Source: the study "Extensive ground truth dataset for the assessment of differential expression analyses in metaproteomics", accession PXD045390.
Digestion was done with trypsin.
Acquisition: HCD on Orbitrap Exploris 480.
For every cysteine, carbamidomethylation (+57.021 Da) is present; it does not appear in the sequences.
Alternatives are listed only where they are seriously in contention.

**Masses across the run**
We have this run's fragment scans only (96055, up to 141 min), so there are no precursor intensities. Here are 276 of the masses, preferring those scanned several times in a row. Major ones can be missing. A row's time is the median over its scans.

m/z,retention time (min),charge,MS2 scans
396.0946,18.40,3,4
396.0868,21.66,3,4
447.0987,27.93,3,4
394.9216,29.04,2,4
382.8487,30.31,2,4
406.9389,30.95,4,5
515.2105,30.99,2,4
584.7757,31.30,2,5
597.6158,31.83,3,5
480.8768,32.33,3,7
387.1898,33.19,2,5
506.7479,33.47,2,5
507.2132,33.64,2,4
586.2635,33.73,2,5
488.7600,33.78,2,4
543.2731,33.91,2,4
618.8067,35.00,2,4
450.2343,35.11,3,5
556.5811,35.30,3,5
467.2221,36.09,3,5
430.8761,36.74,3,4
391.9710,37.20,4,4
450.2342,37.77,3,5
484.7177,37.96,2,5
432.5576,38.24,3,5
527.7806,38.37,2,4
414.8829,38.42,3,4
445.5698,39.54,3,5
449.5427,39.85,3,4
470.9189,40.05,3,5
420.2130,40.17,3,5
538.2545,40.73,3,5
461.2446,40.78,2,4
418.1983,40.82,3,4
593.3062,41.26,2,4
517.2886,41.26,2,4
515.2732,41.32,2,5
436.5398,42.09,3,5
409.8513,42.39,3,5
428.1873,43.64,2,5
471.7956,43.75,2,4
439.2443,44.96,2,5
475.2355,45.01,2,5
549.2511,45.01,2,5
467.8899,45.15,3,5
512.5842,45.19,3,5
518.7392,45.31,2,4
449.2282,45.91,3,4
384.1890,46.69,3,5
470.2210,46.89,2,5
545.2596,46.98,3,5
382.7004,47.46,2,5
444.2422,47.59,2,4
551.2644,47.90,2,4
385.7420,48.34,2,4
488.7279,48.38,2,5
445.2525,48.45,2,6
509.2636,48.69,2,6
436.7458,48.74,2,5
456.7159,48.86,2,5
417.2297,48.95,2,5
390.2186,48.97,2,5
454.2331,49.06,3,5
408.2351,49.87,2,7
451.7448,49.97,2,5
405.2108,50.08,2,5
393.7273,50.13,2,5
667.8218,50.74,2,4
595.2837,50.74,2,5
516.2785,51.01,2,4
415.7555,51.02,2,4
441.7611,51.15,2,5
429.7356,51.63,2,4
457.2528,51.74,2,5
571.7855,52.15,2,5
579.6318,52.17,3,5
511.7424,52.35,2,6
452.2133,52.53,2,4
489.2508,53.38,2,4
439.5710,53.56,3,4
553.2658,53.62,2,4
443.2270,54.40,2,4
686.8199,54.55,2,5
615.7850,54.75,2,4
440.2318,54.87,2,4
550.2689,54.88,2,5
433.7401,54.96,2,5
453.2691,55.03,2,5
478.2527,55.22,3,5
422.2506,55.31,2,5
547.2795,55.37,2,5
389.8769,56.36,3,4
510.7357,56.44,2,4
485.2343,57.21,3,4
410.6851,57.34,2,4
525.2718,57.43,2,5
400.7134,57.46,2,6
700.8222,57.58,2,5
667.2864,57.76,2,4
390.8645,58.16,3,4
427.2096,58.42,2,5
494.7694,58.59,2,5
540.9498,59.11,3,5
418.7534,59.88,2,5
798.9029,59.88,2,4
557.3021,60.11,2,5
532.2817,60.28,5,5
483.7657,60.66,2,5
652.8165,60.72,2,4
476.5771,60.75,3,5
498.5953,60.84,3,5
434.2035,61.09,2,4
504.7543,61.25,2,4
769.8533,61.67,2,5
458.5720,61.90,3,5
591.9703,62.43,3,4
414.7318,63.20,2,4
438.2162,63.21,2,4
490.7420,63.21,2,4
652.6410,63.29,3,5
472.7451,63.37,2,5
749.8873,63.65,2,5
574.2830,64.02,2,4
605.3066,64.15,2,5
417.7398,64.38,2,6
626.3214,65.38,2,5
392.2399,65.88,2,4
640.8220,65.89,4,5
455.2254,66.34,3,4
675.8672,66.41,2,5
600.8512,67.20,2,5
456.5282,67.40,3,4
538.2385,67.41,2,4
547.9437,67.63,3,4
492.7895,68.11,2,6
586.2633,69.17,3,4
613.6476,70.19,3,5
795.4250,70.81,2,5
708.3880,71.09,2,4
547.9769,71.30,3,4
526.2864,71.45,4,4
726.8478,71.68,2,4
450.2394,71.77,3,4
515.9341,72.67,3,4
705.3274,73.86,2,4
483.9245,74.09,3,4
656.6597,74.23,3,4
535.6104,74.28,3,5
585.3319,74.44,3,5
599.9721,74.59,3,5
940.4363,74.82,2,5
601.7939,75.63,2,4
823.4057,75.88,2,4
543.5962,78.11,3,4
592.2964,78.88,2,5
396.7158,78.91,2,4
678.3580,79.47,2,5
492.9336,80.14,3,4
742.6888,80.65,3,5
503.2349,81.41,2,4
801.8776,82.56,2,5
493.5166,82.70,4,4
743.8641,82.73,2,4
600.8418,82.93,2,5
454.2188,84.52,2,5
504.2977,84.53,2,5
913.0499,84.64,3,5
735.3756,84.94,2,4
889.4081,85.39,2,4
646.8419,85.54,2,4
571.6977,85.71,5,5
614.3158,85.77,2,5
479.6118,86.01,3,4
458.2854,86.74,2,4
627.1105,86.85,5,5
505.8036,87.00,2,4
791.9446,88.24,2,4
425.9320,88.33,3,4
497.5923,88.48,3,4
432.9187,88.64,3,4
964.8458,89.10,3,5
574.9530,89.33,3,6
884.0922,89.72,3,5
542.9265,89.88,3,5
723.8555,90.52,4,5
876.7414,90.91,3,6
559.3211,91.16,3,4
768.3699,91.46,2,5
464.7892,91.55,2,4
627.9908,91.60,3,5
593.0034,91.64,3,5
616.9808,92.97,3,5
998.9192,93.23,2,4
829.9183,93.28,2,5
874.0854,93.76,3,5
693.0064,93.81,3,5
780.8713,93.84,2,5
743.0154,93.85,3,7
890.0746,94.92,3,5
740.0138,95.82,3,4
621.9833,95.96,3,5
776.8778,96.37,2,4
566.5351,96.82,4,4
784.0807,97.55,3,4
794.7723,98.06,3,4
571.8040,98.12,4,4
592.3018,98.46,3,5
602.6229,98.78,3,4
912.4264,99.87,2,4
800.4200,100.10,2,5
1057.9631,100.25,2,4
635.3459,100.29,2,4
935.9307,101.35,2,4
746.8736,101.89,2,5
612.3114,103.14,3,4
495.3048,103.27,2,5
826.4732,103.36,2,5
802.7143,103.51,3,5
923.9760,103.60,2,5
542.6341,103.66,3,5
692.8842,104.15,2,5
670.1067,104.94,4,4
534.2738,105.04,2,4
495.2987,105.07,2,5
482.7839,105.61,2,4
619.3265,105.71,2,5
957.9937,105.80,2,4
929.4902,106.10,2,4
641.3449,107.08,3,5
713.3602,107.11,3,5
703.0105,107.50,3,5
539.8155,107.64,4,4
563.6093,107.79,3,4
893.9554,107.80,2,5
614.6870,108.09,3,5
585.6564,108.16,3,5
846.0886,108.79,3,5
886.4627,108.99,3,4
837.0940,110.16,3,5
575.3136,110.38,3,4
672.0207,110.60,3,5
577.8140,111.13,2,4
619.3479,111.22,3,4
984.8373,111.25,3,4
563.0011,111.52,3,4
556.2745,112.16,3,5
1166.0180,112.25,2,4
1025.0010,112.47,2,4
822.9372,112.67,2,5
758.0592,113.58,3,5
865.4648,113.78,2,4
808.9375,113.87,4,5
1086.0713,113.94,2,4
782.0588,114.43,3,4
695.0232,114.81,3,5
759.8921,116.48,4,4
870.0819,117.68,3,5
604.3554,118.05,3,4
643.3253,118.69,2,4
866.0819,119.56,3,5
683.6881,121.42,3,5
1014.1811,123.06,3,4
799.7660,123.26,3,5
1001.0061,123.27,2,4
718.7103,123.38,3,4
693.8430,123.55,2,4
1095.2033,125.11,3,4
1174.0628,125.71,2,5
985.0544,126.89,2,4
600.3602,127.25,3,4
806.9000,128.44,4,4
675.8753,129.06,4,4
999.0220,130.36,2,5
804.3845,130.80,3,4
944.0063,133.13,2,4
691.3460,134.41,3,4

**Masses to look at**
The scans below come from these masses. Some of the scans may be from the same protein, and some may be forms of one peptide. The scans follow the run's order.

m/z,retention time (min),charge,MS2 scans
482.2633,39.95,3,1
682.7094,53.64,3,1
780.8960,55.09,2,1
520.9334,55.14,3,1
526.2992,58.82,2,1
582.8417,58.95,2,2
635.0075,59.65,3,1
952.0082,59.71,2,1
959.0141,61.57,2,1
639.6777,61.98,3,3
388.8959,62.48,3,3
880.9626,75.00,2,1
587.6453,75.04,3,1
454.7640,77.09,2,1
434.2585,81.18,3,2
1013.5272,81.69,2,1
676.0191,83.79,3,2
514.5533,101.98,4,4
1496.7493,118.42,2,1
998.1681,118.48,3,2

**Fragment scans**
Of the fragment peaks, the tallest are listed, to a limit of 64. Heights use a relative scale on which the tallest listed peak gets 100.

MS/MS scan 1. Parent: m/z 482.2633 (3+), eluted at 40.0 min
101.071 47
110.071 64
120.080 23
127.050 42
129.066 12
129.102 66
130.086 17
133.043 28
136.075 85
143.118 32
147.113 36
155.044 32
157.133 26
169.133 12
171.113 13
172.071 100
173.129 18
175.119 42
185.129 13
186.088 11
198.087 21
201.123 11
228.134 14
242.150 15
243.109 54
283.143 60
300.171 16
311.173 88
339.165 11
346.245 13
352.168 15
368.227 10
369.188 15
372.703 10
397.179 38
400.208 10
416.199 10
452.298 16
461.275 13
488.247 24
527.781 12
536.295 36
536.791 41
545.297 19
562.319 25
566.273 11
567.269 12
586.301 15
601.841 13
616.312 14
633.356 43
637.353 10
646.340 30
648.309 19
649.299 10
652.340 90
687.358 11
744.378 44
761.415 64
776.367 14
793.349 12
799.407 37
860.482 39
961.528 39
Leading candidate: GNAIQTVQATDAKK - 99%
Ions assigned:
* 101.071 = immonium Q
* 129.102 = y1-H2O
* 130.086 = y1-NH3
* 147.113 = y1
* 155.044 = b2-NH3
* 172.071 = b2
* 243.109 = b3
* 339.165 = b4-NH3
* 346.245 = y3
* 461.275 = y4
* 536.295 = y10-H2O++
* 545.297 = y10++
* 562.319 = y5
* 601.841 = y11++
* 633.356 = y6
* 637.353 = y12++
* 761.415 = y7
* 860.482 = y8
* 961.528 = y9

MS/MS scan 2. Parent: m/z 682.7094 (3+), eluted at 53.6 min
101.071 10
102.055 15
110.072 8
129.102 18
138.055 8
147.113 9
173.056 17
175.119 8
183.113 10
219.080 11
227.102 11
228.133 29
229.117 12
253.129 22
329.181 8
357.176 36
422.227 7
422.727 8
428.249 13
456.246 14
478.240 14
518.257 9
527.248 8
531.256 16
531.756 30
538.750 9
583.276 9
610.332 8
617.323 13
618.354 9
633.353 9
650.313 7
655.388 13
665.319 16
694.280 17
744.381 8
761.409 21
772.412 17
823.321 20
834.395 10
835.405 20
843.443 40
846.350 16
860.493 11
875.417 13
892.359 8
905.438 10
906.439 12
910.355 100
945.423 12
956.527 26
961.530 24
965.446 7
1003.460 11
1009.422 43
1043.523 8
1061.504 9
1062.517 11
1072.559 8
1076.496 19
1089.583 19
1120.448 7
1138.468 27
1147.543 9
Leading candidate: RPIYAGNAIQTVQATDAKK with an M+1 precursor - 90%
Ions assigned:
* 101.071 = immonium Q
* 129.102 = y1-H2O
* 147.113 = y1
* 175.119 = b3-H2O++
* 329.181 = internal-QTV
* 422.227 = b8++
* 422.727 = b8++ isotope
* 633.353 = y6
* 744.381 = y7-NH3
* 761.409 = y7
* 772.412 = b7
* 843.443 = b8
* 860.493 = y8
* 956.527 = b9
* 961.530 = y9
* 1072.559 = y10-NH3
* 1089.583 = y10

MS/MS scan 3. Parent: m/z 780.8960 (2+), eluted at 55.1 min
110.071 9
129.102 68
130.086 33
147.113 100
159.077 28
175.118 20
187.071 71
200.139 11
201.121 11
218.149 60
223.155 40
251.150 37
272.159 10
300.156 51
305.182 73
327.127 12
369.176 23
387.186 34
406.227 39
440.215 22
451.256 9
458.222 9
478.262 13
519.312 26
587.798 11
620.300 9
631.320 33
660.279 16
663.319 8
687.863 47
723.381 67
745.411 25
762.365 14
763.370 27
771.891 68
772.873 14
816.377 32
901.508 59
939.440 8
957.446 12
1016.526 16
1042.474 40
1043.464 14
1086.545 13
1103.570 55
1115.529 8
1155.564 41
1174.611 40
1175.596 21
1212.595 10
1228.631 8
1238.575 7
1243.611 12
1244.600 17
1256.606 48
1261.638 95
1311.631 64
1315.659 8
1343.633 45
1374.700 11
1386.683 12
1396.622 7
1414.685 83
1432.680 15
Leading candidate: DALSASDRPELTSAK - 99%
Ions assigned:
* 129.102 = y1-H2O
* 130.086 = y1-NH3
* 147.113 = y1
* 159.077 = a2
* 187.071 = b2
* 200.139 = y2-H2O
* 201.121 = y2-NH3
* 218.149 = y2
* 272.159 = a3
* 300.156 = b3
* 305.182 = y3
* 369.176 = b4-H2O
* 387.186 = b4
* 406.227 = y4
* 440.215 = b5-H2O
* 451.256 = y8++
* 458.222 = b5
* 519.312 = y5
* 587.798 = y11++
* 620.300 = b12-NH3++
* 631.320 = y12++
* 660.279 = b7
* 663.319 = b13-H2O++
* 687.863 = y13++
* 723.381 = y14++
* 745.411 = y7
* 771.891 = precursor-H2O++
* 816.377 = b8
* 901.508 = y8
* 1016.526 = y9
* 1042.474 = b10
* 1086.545 = y10-NH3
* 1103.570 = y10
* 1155.564 = b11
* 1174.611 = y11
* 1243.611 = y12-H2O
* 1244.600 = y12-NH3
* 1256.606 = b12
* 1261.638 = y12
* 1343.633 = b13
* 1374.700 = y13
* 1386.683 = a14
* 1414.685 = b14

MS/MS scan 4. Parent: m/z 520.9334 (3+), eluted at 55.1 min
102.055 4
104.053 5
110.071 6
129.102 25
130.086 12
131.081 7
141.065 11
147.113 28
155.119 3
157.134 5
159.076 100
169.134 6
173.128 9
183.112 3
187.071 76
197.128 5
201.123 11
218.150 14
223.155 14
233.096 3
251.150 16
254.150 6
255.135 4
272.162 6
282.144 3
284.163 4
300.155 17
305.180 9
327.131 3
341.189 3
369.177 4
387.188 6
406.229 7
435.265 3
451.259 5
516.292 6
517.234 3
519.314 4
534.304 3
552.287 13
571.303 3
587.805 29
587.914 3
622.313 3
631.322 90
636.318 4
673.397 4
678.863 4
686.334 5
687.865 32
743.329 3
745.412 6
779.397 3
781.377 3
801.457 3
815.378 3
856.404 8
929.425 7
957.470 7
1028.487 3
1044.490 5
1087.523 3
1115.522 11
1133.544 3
Same neutral mass as scan 3, at another charge and at about the same time. Shared peaks include that scan's y3, y4, y5, y7, y8++, y11++, y12++ and y13++.
Leading candidate: DALSASDRPELTSAK - 99%
Ions assigned:
* 102.055 = immonium E
* 129.102 = y1-H2O
* 130.086 = y1-NH3
* 147.113 = y1
* 159.076 = a2
* 187.071 = b2
* 201.123 = y2-NH3
* 218.150 = y2
* 272.162 = a3
* 282.144 = b3-H2O
* 300.155 = b3
* 305.180 = y3
* 369.177 = b4-H2O
* 387.188 = b4
* 406.229 = y4
* 451.259 = y8++
* 519.314 = y5
* 552.287 = y10++
* 587.805 = y11++
* 622.313 = y12-H2O++
* 631.322 = y12++
* 678.863 = y13-H2O++
* 687.865 = y13++
* 745.412 = y7
Another precursor seems to contribute: HIPVSVNEDMVGHK (3+, m/z 521.26): b2 251.150, b5 534.304, y5 571.303, y9 1028.487, y10 1115.522

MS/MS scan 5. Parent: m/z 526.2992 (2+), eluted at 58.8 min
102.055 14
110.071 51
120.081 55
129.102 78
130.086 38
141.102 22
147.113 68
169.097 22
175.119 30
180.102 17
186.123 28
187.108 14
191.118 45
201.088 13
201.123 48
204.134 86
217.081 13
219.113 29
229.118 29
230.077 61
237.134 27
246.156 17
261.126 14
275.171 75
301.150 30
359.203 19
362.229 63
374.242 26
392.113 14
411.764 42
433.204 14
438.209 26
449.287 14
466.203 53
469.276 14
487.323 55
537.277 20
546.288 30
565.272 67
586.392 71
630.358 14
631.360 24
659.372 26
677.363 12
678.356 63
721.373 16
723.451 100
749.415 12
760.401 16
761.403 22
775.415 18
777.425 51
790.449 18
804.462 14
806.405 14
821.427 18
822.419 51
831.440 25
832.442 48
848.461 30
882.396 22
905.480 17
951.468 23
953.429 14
Leading candidate: GGDVHVLVAGK - 99%
Ions assigned:
* 110.071 = immonium H
* 129.102 = y1-H2O
* 130.086 = y1-NH3
* 147.113 = y1
* 186.123 = y2-H2O
* 187.108 = y2-NH3
* 204.134 = y2
* 230.077 = b3
* 237.134 = internal-VH
* 275.171 = y3
* 362.229 = y7++
* 374.242 = y4
* 411.764 = y8++
* 438.209 = a5
* 449.287 = internal-VHVL
* 466.203 = b5
* 469.276 = y9++
* 487.323 = y5
* 537.277 = a6
* 565.272 = b6
* 586.392 = y6
* 678.356 = b7
* 723.451 = y7
* 777.425 = b8
* 848.461 = b9
* 905.480 = b10

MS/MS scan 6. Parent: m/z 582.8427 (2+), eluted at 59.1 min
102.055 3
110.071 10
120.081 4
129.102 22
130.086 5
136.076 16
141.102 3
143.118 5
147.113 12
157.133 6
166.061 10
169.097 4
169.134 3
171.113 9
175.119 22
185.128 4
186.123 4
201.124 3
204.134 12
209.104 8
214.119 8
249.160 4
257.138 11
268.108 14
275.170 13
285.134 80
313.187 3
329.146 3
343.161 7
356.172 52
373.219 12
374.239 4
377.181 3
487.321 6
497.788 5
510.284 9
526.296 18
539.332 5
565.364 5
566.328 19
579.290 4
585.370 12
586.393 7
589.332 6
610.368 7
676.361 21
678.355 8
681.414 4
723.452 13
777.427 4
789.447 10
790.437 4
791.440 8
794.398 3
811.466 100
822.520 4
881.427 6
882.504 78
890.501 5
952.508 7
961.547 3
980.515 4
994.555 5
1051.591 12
Compared with scan 5, this peptide measures about 113.09 Da heavier. Recurring here: that scan's y1, y2, y3, y4, y5, y6 and y7. Moved by the same mass: scan 5's b3 to 343.161 (b4 here), b5 to 579.290 (b6 here), b6 to 678.355 (b7 here), b7 to 791.440 (b8 here), b8 to 890.501 (b9 here).
Leading candidate: IGGDVHVLVAGK - 99%
Ions assigned:
* 110.071 = immonium H
* 129.102 = y1-H2O
* 130.086 = y1-NH3
* 143.118 = a2
* 147.113 = y1
* 171.113 = b2
* 186.123 = y2-H2O
* 204.134 = y2
* 275.170 = y3
* 329.146 = internal-GGDV
* 343.161 = b4
* 374.239 = y4
* 487.321 = y5
* 497.788 = y10++
* 526.296 = y11++
* 579.290 = b6
* 586.393 = y6
* 678.355 = b7
* 723.452 = y7
* 791.440 = b8
* 822.520 = y8
* 890.501 = b9
* 961.547 = b10
* 994.555 = y10
* 1051.591 = y11
Another precursor seems to contribute: GGVYLSGGISQK (2+, m/z 583.32): b3 214.119, b4 377.181, y6 589.332, y7 676.361, y8 789.447, y9 952.508

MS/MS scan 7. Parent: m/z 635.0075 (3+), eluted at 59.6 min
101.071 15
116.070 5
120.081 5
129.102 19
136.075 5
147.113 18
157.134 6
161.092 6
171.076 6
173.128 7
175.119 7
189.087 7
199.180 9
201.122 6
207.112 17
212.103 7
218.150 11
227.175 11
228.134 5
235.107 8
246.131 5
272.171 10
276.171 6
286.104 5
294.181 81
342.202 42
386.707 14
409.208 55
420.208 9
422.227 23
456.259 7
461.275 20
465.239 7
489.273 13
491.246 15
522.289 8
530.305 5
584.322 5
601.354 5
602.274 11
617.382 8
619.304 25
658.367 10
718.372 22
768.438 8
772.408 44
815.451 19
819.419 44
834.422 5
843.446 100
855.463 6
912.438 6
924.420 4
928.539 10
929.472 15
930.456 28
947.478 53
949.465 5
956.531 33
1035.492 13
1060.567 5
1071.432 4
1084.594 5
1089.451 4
Leading candidate: RPIYAGNAIQTVQASDAK - 99%
Ions assigned:
* 101.071 = immonium Q
* 129.102 = y1-H2O
* 136.075 = immonium Y
* 147.113 = y1
* 175.119 = b3-H2O++
* 201.122 = y2-NH3
* 207.112 = internal-YA-CO
* 218.150 = y2
* 228.134 = internal-VQ
* 235.107 = internal-YA
* 386.707 = b7++
* 420.208 = y4
* 422.227 = b8++
* 465.239 = y9-H2O++
* 491.246 = y5
* 530.305 = b4
* 584.322 = b5-NH3
* 602.274 = y6-NH3
* 619.304 = y6
* 658.367 = b6
* 718.372 = y7
* 772.408 = b7
* 815.451 = a8
* 819.419 = y8
* 834.422 = b16-H2O++
* 843.446 = b8
* 928.539 = a9
* 929.472 = y9-H2O
* 930.456 = y9-NH3
* 947.478 = y9
* 956.531 = b9
* 1060.567 = y10
* 1084.594 = b10

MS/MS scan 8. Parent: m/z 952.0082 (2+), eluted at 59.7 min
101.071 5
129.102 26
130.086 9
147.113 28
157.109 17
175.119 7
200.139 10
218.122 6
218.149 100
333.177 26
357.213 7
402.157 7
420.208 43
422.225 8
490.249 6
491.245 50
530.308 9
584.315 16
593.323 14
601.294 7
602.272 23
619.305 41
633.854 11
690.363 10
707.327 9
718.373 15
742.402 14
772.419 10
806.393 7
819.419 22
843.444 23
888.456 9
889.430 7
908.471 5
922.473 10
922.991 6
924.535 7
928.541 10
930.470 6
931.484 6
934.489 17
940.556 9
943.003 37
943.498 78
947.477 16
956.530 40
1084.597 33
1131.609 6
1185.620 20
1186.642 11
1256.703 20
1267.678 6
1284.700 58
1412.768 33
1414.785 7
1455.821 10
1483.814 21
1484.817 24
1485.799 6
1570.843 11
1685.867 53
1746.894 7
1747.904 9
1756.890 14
Same neutral mass as scan 7, in a different charge state and at about the same time. Shared peaks include that scan's y1, y2, y4, y5, y6, y7, y8 and y9.
Leading candidate: RPIYAGNAIQTVQASDAK - 99%
Ions assigned:
* 101.071 = immonium Q
* 129.102 = y1-H2O
* 130.086 = y1-NH3
* 147.113 = y1
* 200.139 = y2-H2O
* 218.149 = y2
* 333.177 = y3
* 420.208 = y4
* 491.245 = y5
* 530.308 = b4
* 584.315 = b5-NH3
* 593.323 = b11++
* 601.294 = y6-H2O
* 602.272 = y6-NH3
* 619.305 = y6
* 633.854 = b12-H2O++
* 718.373 = y7
* 742.402 = b14++
* 772.419 = b7
* 819.419 = y8
* 843.444 = b8
* 928.541 = a9
* 943.003 = precursor-H2O++
* 943.498 = precursor-NH3++
* 947.477 = y9
* 956.530 = b9
* 1084.597 = b10
* 1131.609 = y11
* 1185.620 = b11
* 1256.703 = a12
* 1267.678 = b12-NH3
* 1284.700 = b12
* 1412.768 = b13
* 1483.814 = b14
* 1484.817 = b14 isotope
* 1570.843 = b15
* 1685.867 = b16
* 1746.894 = y17
* 1747.904 = y17 isotope
* 1756.890 = b17

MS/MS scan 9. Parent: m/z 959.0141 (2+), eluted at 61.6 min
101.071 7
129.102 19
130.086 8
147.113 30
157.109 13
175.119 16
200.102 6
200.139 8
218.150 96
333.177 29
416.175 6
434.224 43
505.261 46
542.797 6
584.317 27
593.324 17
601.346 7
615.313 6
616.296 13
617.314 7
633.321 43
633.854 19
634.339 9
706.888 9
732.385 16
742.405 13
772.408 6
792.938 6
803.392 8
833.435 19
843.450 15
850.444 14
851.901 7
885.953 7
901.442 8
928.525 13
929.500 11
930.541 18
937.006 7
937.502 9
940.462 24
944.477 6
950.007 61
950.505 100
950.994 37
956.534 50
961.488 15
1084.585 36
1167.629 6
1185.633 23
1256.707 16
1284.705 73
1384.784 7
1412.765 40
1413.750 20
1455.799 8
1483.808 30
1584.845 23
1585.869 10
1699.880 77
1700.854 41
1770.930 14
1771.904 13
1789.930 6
Leading candidate: RPIYAGNAIQTVQATDAK - 99%
Ions assigned:
* 101.071 = immonium Q
* 129.102 = y1-H2O
* 130.086 = y1-NH3
* 147.113 = y1
* 200.102 = internal-QA
* 200.139 = y2-H2O
* 218.150 = y2
* 333.177 = y3
* 416.175 = internal-QATD
* 434.224 = y4
* 505.261 = y5
* 542.797 = b10++
* 584.317 = b5-NH3
* 593.324 = b11++
* 601.346 = b5
* 615.313 = y6-H2O
* 616.296 = y6-NH3
* 633.321 = y6
* 633.854 = b12-H2O++
* 634.339 = b12-NH3++
* 706.888 = b13++
* 732.385 = y7
* 742.405 = b14++
* 772.408 = b7
* 792.938 = b15++
* 833.435 = y8
* 843.450 = b8
* 850.444 = b16++
* 885.953 = b17++
* 944.477 = y9-NH3
* 950.007 = precursor-H2O++
* 950.505 = precursor-NH3++
* 956.534 = b9
* 961.488 = y9
* 1084.585 = b10
* 1167.629 = b11-H2O
* 1185.633 = b11
* 1256.707 = a12
* 1284.705 = b12
* 1412.765 = b13
* 1455.799 = a14
* 1483.808 = b14
* 1584.845 = b15
* 1699.880 = b16
* 1770.930 = b17

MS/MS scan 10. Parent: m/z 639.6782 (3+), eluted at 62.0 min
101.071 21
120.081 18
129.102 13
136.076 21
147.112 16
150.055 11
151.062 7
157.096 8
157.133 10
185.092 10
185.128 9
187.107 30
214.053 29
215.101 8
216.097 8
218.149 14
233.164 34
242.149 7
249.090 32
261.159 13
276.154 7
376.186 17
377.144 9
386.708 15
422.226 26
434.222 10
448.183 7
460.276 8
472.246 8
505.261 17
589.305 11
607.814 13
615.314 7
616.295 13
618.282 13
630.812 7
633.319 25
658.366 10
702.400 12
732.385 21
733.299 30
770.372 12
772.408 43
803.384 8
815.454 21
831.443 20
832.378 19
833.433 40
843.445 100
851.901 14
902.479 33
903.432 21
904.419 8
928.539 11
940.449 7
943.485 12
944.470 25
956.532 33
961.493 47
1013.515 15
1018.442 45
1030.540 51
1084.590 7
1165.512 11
Same neutral mass as scan 9, in a different charge state and at about the same time. Recurring here: scan 9's y1, y2, y4, y5, y6, y7, y8 and y9.
Leading candidate: RPIYAGNAIQTVQATDAK - 99%
Ions assigned:
* 101.071 = immonium Q
* 129.102 = y1-H2O
* 136.076 = immonium Y
* 147.112 = y1
* 157.133 = internal-AI-CO
* 185.128 = internal-AI
* 218.149 = y2
* 242.149 = internal-IQ
* 386.708 = b7++
* 422.226 = b8++
* 434.222 = y4
* 472.246 = y9-H2O++
* 505.261 = y5
* 615.314 = y6-H2O
* 616.295 = y6-NH3
* 633.319 = y6
* 658.366 = b6
* 732.385 = y7
* 772.408 = b7
* 815.454 = a8
* 833.433 = y8
* 843.445 = b8
* 928.539 = a9
* 943.485 = y9-H2O
* 944.470 = y9-NH3
* 956.532 = b9
* 961.493 = y9
* 1084.590 = b10
Another precursor seems to contribute: TM[+15.9949]QAELEALEK (2+, m/z 639.82): b2 249.090, y2 276.154, b4 448.183, y4 460.276, y6 702.400, y7 831.443, y8 902.479, y9 1030.540

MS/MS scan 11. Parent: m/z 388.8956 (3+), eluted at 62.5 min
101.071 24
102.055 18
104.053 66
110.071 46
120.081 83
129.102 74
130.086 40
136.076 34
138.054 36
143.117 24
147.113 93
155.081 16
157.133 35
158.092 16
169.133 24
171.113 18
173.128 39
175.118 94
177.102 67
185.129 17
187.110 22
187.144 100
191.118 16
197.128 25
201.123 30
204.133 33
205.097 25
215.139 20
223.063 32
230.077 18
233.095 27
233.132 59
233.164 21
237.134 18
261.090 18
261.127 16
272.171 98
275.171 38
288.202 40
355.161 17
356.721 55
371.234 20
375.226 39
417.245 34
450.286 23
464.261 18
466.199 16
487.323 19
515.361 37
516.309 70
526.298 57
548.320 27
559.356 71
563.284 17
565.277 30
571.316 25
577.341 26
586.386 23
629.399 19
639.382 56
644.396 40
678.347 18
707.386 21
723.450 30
Same neutral mass as scan 6, in a different charge state, but 3 min later. The peaks in common include that scan's b2, y1, y2, y3, y5, y6, y7 and y11++.
Leading candidate: IGGDVHVLVAGK - 99%
Ions assigned:
* 110.071 = immonium H
* 129.102 = y1-H2O
* 130.086 = y1-NH3
* 143.117 = a2
* 147.113 = y1
* 171.113 = b2
* 187.110 = y2-NH3
* 204.133 = y2
* 275.171 = y3
* 487.323 = y5
* 526.298 = y11++
* 586.386 = y6
* 723.450 = y7

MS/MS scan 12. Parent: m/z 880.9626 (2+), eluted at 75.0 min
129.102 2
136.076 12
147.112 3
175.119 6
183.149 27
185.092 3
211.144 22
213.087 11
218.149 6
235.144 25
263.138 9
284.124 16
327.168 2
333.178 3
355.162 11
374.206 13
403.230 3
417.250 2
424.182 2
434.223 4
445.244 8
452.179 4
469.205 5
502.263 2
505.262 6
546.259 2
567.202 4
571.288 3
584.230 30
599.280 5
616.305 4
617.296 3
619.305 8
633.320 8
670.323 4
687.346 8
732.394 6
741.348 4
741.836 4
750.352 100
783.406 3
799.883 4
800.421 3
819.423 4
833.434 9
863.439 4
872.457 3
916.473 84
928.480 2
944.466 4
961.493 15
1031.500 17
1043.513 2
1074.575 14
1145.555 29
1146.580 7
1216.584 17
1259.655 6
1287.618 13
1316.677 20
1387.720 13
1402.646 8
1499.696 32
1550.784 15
Against scan 10, the neutral mass is about 156.10 Da lighter. Shared peaks include that scan's y1, y2, y4, y5, y6, y7, y8 and y9. Shifted by that mass: that scan's b6 to 502.263 (b5 here), b7 to 616.305 (b6 here), b8 to 687.346 (b7 here), b9 to 800.421 (b8 here), b10 to 928.480 (b9 here).
Leading candidate: PIYAGNAIQTVQATDAK - 99%
Ions assigned:
* 129.102 = y1-H2O
* 136.076 = immonium Y
* 147.112 = y1
* 183.149 = a2
* 211.144 = b2
* 218.149 = y2
* 333.178 = y3
* 374.206 = b3
* 417.250 = a4
* 434.223 = y4
* 445.244 = b4
* 502.263 = b5
* 505.262 = y5
* 599.280 = b6-NH3
* 616.305 = b6
* 633.320 = y6
* 670.323 = b7-NH3
* 687.346 = b7
* 732.394 = y7
* 783.406 = b8-NH3
* 800.421 = b8
* 833.434 = y8
* 872.457 = precursor-NH3++
* 928.480 = b9
* 944.466 = y9-NH3
* 961.493 = y9
* 1074.575 = y10
* 1259.655 = y12
* 1316.677 = y13
* 1387.720 = y14
* 1550.784 = y15

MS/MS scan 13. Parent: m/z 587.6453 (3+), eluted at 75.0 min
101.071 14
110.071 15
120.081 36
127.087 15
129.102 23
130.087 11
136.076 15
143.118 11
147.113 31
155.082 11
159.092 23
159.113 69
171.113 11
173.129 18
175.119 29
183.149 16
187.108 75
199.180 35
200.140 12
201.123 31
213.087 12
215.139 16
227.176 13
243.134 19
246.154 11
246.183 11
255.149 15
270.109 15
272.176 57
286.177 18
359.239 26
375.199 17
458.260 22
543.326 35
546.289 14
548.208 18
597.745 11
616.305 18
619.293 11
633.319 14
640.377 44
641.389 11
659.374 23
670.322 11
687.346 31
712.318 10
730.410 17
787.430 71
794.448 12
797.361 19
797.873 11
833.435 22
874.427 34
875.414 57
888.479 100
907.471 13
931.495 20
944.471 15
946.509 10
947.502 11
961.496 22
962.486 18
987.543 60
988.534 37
Same neutral mass as scan 12, in a different charge state and at about the same time. Shared peaks include scan 12's b6, b7, y1, y6, y8 and y9.
Leading candidate: PIYAGNAIQTVQATDAK - 90%
Ions assigned:
* 101.071 = immonium Q
* 129.102 = y1-H2O
* 130.087 = y1-NH3
* 136.076 = immonium Y
* 147.113 = y1
* 183.149 = a2
* 200.140 = y2-H2O
* 201.123 = y2-NH3
* 616.305 = b6
* 633.319 = y6
* 670.322 = b7-NH3
* 687.346 = b7
* 833.435 = y8
* 944.471 = y9-NH3
* 961.496 = y9

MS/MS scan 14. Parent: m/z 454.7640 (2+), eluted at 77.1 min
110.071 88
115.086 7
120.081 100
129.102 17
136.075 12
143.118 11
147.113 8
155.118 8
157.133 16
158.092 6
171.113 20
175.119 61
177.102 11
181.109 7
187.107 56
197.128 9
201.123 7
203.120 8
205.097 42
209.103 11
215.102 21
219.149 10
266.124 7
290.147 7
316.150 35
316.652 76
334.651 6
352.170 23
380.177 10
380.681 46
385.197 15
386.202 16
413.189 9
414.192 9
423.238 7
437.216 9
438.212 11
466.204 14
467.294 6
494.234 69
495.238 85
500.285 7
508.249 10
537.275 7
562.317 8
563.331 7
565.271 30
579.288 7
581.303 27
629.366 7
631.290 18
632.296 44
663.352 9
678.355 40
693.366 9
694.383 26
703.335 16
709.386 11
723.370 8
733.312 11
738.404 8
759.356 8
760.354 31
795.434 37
Relative to scan 6, this peptide measures about 256.16 Da lighter. Recurring here: scan 6's b2, b6 and b7. Moved by the same mass: that scan's y7 to 467.294 (y4 here), y11 to 795.434 (y8 here).
Leading candidate: IGGDVHVLV - 75%; else something else - 25%
Ions assigned:
* 110.071 = immonium H
* 143.118 = a2
* 171.113 = b2
* 290.147 = b6++
* 467.294 = y4
* 579.288 = b6
* 678.355 = b7
* 795.434 = y8

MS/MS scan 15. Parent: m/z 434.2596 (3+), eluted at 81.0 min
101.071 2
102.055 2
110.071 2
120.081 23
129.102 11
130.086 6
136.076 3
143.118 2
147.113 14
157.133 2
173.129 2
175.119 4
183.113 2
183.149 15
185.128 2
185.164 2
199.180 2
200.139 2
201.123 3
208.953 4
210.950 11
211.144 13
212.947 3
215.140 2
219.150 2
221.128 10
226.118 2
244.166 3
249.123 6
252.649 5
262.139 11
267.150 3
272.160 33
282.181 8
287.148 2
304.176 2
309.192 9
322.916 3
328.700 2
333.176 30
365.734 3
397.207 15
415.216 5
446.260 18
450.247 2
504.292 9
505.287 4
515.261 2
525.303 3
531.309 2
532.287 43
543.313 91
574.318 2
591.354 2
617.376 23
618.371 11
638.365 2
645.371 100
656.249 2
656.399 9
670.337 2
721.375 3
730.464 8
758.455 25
Leading candidate: FREVILPLADK - 99%
Ions assigned:
* 102.055 = immonium E
* 120.081 = immonium F
* 129.102 = y1-H2O
* 130.086 = y1-NH3
* 147.113 = y1
* 157.133 = internal-LA-CO
* 183.149 = internal-LP-CO
* 185.128 = internal-LA
* 211.144 = internal-LP
* 262.139 = y2
* 272.160 = y5++
* 282.181 = internal-PLA
* 287.148 = b2-NH3
* 304.176 = b2
* 328.700 = y6++
* 333.176 = y3
* 397.207 = internal-PLAD
* 446.260 = y4
* 504.292 = a4
* 515.261 = b4-NH3
* 525.303 = y5-H2O
* 532.287 = b4
* 543.313 = y5
* 617.376 = a5
* 645.371 = b5
* 656.399 = y6
* 730.464 = a6
* 758.455 = b6

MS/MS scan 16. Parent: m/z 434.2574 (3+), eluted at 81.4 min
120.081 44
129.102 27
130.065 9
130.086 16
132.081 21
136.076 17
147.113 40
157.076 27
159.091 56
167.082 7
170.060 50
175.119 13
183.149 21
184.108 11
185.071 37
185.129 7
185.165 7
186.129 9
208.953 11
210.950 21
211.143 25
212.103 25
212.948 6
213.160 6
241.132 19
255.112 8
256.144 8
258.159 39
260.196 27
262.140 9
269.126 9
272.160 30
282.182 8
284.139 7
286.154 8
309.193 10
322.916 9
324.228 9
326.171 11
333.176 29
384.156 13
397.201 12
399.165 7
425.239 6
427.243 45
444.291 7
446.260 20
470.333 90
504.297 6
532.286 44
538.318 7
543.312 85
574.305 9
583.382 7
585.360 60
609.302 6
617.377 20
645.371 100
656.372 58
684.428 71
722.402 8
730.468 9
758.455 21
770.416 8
Same precursor as scan 15 and at about the same time. Recurring here: scan 15's b5, b6, y1, y2, y3, y4, y5 and y5++.
Leading candidate: FREVILPLADK - 99%
Ions assigned:
* 120.081 = immonium F
* 129.102 = y1-H2O
* 130.086 = y1-NH3
* 147.113 = y1
* 262.140 = y2
* 272.160 = y5++
* 282.182 = internal-PLA
* 324.228 = internal-ILP
* 333.176 = y3
* 446.260 = y4
* 532.286 = b4
* 543.312 = y5
* 617.377 = a5
* 645.371 = b5
* 758.455 = b6

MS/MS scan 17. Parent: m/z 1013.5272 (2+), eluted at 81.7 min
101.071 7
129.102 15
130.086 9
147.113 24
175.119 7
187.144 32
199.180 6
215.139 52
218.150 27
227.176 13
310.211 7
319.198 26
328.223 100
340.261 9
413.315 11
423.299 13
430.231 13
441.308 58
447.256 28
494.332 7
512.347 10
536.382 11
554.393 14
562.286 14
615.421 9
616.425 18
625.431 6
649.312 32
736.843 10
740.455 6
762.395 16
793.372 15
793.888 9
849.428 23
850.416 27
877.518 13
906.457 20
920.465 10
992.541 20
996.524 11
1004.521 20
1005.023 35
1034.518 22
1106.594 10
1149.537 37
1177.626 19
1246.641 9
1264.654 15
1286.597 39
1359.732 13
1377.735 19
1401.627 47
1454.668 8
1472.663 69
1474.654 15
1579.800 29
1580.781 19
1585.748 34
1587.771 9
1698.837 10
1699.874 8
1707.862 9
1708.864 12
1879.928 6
Leading candidate: TILLLADHDNASLSDQTAK - 99%
Ions assigned:
* 101.071 = immonium Q
* 129.102 = y1-H2O
* 130.086 = y1-NH3
* 147.113 = y1
* 187.144 = a2
* 199.180 = internal-IL-CO
* 215.139 = b2
* 218.150 = y2
* 227.176 = internal-IL
* 310.211 = b3-H2O
* 319.198 = y3
* 328.223 = b3
* 340.261 = internal-ILL
* 413.315 = a4
* 423.299 = b4-H2O
* 430.231 = y4-NH3
* 441.308 = b4
* 447.256 = y4
* 536.382 = b5-H2O
* 554.393 = b5
* 562.286 = y5
* 625.431 = b6
* 649.312 = y6
* 736.843 = y14++
* 740.455 = b7
* 762.395 = y7
* 793.372 = y15++
* 849.428 = y8
* 877.518 = b8
* 906.457 = y17++
* 920.465 = y9
* 992.541 = b9
* 1004.521 = precursor-H2O++
* 1005.023 = precursor-NH3++
* 1034.518 = y10
* 1106.594 = b10
* 1149.537 = y11
* 1177.626 = b11
* 1246.641 = b12-H2O
* 1264.654 = b12
* 1286.597 = y12
* 1359.732 = b13-H2O
* 1377.735 = b13
* 1401.627 = y13
* 1454.668 = y14-H2O
* 1472.663 = y14
* 1579.800 = b15
* 1585.748 = y15
* 1698.837 = y16
* 1707.862 = b16
* 1708.864 = b16 isotope
* 1879.928 = b18

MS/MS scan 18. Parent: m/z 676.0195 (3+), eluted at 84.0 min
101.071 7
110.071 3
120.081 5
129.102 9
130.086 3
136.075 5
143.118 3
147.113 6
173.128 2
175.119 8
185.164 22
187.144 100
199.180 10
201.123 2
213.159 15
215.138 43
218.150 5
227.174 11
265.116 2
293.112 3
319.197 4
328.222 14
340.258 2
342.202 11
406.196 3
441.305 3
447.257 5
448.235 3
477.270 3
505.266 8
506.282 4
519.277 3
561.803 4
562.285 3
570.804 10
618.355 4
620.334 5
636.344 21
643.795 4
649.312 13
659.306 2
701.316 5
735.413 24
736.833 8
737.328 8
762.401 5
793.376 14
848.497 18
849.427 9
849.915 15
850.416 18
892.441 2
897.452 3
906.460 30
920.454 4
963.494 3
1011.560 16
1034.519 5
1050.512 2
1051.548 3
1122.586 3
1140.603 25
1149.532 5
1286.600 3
The same neutral mass as scan 17, at another charge, but 2 min later. Shared peaks include scan 17's y8, y9, y10, y11, y12, y14++, y15++ and y17++.
Leading candidate: TILLLADHDNASLSDQTAK - 99%
Ions assigned:
* 101.071 = immonium Q
* 110.071 = immonium H
* 129.102 = y1-H2O
* 130.086 = y1-NH3
* 147.113 = y1
* 187.144 = a2
* 199.180 = internal-IL-CO
* 201.123 = y2-NH3
* 215.138 = b2
* 218.150 = y2
* 227.174 = internal-IL
* 319.197 = y3
* 328.222 = b3
* 340.258 = internal-ILL
* 441.305 = b4
* 447.257 = y4
* 562.285 = y5
* 643.795 = y12++
* 649.312 = y6
* 701.316 = y13++
* 736.833 = y14++
* 737.328 = y14++ isotope
* 762.401 = y7
* 793.376 = y15++
* 849.427 = y8
* 849.915 = y16++
* 850.416 = y16++ isotope
* 897.452 = y17-H2O++
* 906.460 = y17++
* 920.454 = y9
* 1034.519 = y10
* 1149.532 = y11
* 1286.600 = y12
Another precursor seems to contribute: LVEYLVGEFKR (2+, m/z 676.88): y1 175.119, b2 213.159, b3 342.202, b4 505.266, y5 636.344, y6 735.413, y7 848.497, y8 1011.560, y9 1140.603

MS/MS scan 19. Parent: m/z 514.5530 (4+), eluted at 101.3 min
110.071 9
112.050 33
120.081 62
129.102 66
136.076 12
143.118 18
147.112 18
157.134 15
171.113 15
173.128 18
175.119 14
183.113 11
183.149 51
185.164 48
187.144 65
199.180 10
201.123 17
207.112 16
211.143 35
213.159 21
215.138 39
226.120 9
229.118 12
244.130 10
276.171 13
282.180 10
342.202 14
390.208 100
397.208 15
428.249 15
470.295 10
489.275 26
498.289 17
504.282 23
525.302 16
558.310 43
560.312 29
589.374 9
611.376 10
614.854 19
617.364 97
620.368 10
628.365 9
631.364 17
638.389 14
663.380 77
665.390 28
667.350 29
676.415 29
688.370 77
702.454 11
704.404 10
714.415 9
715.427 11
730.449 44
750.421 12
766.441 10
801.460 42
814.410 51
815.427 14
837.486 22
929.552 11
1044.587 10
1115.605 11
Leading candidate: FKEVILPLADKLGAAVGASR - 99%
Ions assigned:
* 120.081 = immonium F
* 143.118 = internal-LG-CO
* 171.113 = internal-LG
* 175.119 = y1
* 183.149 = internal-LP-CO
* 185.164 = internal-VI-CO
* 201.123 = internal-EV-CO
* 211.143 = internal-LP
* 213.159 = internal-VI
* 229.118 = internal-EV
* 244.130 = b4-NH3++
* 276.171 = b2
* 282.180 = internal-PLA
* 342.202 = internal-EVI
* 390.208 = y4
* 397.208 = internal-PLAD
* 428.249 = internal-LADK
* 470.295 = internal-KEVI
* 489.275 = y5
* 504.282 = b4
* 525.302 = internal-PLADK
* 558.310 = y12++
* 560.312 = y6
* 589.374 = a5
* 614.854 = y13++
* 617.364 = b5
* 638.389 = internal-PLADKL
* 663.380 = y14++
* 688.370 = y8
* 702.454 = a6
* 730.449 = b6
* 801.460 = y9
* 929.552 = y10
* 1044.587 = y11
* 1115.605 = y12

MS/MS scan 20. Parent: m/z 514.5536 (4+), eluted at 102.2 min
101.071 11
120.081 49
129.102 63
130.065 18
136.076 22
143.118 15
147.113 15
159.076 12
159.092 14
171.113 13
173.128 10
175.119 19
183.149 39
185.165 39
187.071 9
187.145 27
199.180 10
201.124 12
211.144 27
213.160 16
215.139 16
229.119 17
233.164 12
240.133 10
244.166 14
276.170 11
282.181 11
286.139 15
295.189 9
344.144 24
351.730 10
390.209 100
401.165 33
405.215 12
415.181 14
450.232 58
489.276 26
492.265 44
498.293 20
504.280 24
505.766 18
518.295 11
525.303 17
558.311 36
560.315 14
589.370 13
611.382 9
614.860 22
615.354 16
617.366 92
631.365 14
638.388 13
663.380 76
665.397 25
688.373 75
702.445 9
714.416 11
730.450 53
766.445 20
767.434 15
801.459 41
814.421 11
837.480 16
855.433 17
Same precursor as scan 19. Shared peaks include scan 19's y4, y5, y6, y8, y9, y12++, y13++ and y14++.
Leading candidate: FKEVILPLADKLGAAVGASR - 99%
Ions assigned:
* 120.081 = immonium F
* 143.118 = internal-LG-CO
* 159.076 = internal-AS
* 171.113 = internal-LG
* 175.119 = y1
* 183.149 = internal-LP-CO
* 185.165 = internal-VI-CO
* 187.071 = internal-AD
* 201.124 = internal-EV-CO
* 211.144 = internal-LP
* 213.160 = internal-VI
* 229.119 = internal-EV
* 276.170 = b2
* 282.181 = internal-PLA
* 390.209 = y4
* 405.215 = b3
* 489.276 = y5
* 504.280 = b4
* 525.303 = internal-PLADK
* 558.311 = y12++
* 560.315 = y6
* 589.370 = a5
* 614.860 = y13++
* 617.366 = b5
* 638.388 = internal-PLADKL
* 663.380 = y14++
* 688.373 = y8
* 730.450 = b6
* 801.459 = y9

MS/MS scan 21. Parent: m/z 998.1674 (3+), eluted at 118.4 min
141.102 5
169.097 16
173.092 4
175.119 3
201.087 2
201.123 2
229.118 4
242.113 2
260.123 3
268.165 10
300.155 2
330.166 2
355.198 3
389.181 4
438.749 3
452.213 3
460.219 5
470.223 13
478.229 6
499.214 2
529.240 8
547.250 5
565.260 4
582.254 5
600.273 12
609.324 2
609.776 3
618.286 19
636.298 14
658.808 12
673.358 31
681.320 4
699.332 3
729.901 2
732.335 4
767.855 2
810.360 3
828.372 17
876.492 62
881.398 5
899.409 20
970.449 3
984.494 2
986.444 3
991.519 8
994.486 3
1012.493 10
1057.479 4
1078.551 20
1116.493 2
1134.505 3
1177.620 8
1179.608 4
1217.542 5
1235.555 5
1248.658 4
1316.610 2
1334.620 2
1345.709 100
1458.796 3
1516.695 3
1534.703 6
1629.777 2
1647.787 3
Leading candidate: TASFASAPEGGSATVEAIPAVSDPGLSTFVR - 99%
Ions assigned:
* 141.102 = internal-AP-CO
* 169.097 = internal-AP
* 173.092 = b2
* 175.119 = y1
* 201.087 = internal-EA
* 201.123 = internal-TV
* 229.118 = internal-VE
* 242.113 = b3-H2O
* 260.123 = b3
* 268.165 = internal-PAV
* 300.155 = internal-VEA
* 330.166 = internal-TVE
* 355.198 = internal-PAVS
* 389.181 = b4-H2O
* 438.749 = y8++
* 460.219 = b5-H2O
* 470.223 = internal-PAVSD
* 478.229 = b5
* 499.214 = internal-PEGGSA
* 547.250 = b6-H2O
* 565.260 = b6
* 618.286 = b7-H2O
* 636.298 = b7
* 673.358 = y13++
* 729.901 = y14++
* 876.492 = y8
* 991.519 = y9
* 1078.551 = y10
* 1116.493 = b13-H2O
* 1134.505 = b13
* 1177.620 = y11
* 1217.542 = b14-H2O
* 1235.555 = b14
* 1248.658 = y12
* 1316.610 = b15-H2O
* 1334.620 = b15
* 1345.709 = y13
* 1458.796 = y14
* 1516.695 = b17-H2O
* 1534.703 = b17
* 1629.777 = b18-H2O
* 1647.787 = b18

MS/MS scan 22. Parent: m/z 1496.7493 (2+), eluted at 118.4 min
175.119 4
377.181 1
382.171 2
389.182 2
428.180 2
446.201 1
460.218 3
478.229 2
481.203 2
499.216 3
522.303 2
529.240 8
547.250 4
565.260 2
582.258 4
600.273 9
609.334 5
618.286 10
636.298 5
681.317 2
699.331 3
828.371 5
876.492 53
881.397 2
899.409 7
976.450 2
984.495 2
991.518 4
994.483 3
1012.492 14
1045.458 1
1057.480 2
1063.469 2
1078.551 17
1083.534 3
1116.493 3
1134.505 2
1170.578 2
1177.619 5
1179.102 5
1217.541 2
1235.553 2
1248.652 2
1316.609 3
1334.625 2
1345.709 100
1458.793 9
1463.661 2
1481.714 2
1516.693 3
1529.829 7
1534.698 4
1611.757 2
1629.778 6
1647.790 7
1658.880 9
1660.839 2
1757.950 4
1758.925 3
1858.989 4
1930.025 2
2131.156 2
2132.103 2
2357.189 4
The same neutral mass as scan 21, at another charge and at about the same time. Shared peaks include that scan's y1, y8, y9, y10, y11, y12, y13 and y14.
Leading candidate: TASFASAPEGGSATVEAIPAVSDPGLSTFVR - 99%
Ions assigned:
* 175.119 = y1
* 377.181 = internal-ASFA
* 389.182 = b4-H2O
* 428.180 = internal-PEGGS
* 460.218 = b5-H2O
* 478.229 = b5
* 499.216 = internal-PEGGSA
* 522.303 = y4
* 547.250 = b6-H2O
* 565.260 = b6
* 609.334 = y5
* 618.286 = b7-H2O
* 636.298 = b7
* 876.492 = y8
* 991.518 = y9
* 1045.458 = b12-H2O
* 1063.469 = b12
* 1078.551 = y10
* 1116.493 = b13-H2O
* 1134.505 = b13
* 1170.578 = y24-NH3++
* 1177.619 = y11
* 1179.102 = y24++
* 1217.541 = b14-H2O
* 1235.553 = b14
* 1248.652 = y12
* 1316.609 = b15-H2O
* 1334.625 = b15
* 1345.709 = y13
* 1458.793 = y14
* 1463.661 = b16
* 1516.693 = b17-H2O
* 1529.829 = y15
* 1534.698 = b17
* 1629.778 = b18-H2O
* 1647.790 = b18
* 1658.880 = y16
* 1757.950 = y17
* 1858.989 = y18
* 1930.025 = y19
* 2357.189 = y24

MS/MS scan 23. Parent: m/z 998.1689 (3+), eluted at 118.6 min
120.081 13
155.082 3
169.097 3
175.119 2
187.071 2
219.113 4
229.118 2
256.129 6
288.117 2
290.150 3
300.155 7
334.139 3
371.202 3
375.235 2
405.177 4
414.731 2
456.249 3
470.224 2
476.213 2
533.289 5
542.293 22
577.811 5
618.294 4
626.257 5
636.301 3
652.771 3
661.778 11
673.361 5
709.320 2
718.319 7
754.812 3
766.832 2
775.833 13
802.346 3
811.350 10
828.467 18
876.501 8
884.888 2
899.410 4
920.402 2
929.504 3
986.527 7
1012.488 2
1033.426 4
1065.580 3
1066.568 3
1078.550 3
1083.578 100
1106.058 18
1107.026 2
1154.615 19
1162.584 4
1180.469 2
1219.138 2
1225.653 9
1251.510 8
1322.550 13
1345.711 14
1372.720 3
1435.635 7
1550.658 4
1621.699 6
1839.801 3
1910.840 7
The same neutral mass as scan 22, in a different charge state and at about the same time. The peaks in common include that scan's b7, y1, y8, y10 and y13.
Leading candidate: TASFASAPEGGSATVEAIPAVSDPGLSTFVR - 60%; else something else - 40%
Ions assigned:
* 120.081 = immonium F
* 155.082 = b2-H2O
* 175.119 = y1
* 618.294 = b7-H2O
* 636.301 = b7
* 673.361 = y13++
* 876.501 = y8
* 1078.550 = y10
* 1345.711 = y13

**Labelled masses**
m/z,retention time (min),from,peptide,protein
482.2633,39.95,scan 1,GNAIQTVQATDAKK,etfA1
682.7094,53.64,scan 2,RPIYAGNAIQTVQATDAKK with an M+1 precursor,etfA1
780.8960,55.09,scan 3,DALSASDRPELTSAK,etfA1
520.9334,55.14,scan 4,DALSASDRPELTSAK,etfA1
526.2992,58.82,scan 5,GGDVHVLVAGK,etfA1
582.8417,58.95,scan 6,IGGDVHVLVAGK,etfA1
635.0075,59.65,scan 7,RPIYAGNAIQTVQASDAK,a variant or close relative of etfA1
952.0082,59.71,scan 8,RPIYAGNAIQTVQASDAK,a variant or close relative of etfA1
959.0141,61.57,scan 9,RPIYAGNAIQTVQATDAK,etfA1
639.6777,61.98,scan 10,RPIYAGNAIQTVQATDAK,etfA1
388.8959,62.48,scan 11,IGGDVHVLVAGK,etfA1
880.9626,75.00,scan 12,PIYAGNAIQTVQATDAK,etfA1
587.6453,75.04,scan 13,PIYAGNAIQTVQATDAK,etfA1
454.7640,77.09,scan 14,IGGDVHVLV (uncertain),"etfA1, if the peptide is right"
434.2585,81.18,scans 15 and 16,FREVILPLADK,a variant or close relative of etfA1
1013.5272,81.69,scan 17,TILLLADHDNASLSDQTAK,etfA1
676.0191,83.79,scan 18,TILLLADHDNASLSDQTAK,etfA1
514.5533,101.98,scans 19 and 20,FKEVILPLADKLGAAVGASR,etfA1
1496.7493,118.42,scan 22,TASFASAPEGGSATVEAIPAVSDPGLSTFVR,a variant or close relative of etfA1
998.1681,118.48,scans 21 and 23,TASFASAPEGGSATVEAIPAVSDPGLSTFVR,a variant or close relative of etfA1

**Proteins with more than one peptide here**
- Scans 1, 2, 3, 4, 5, 6, 7, 8, 9, 10, 11, 12, 13, 15, 16, 17, 18, 19, 20, 21 and 22: 12 peptides of Electron transfer flavoprotein subunit alpha (etfA1, Q1MB76, Rhizobium johnstonii) or of its close relatives. Scans 14 and 23 may belong here too.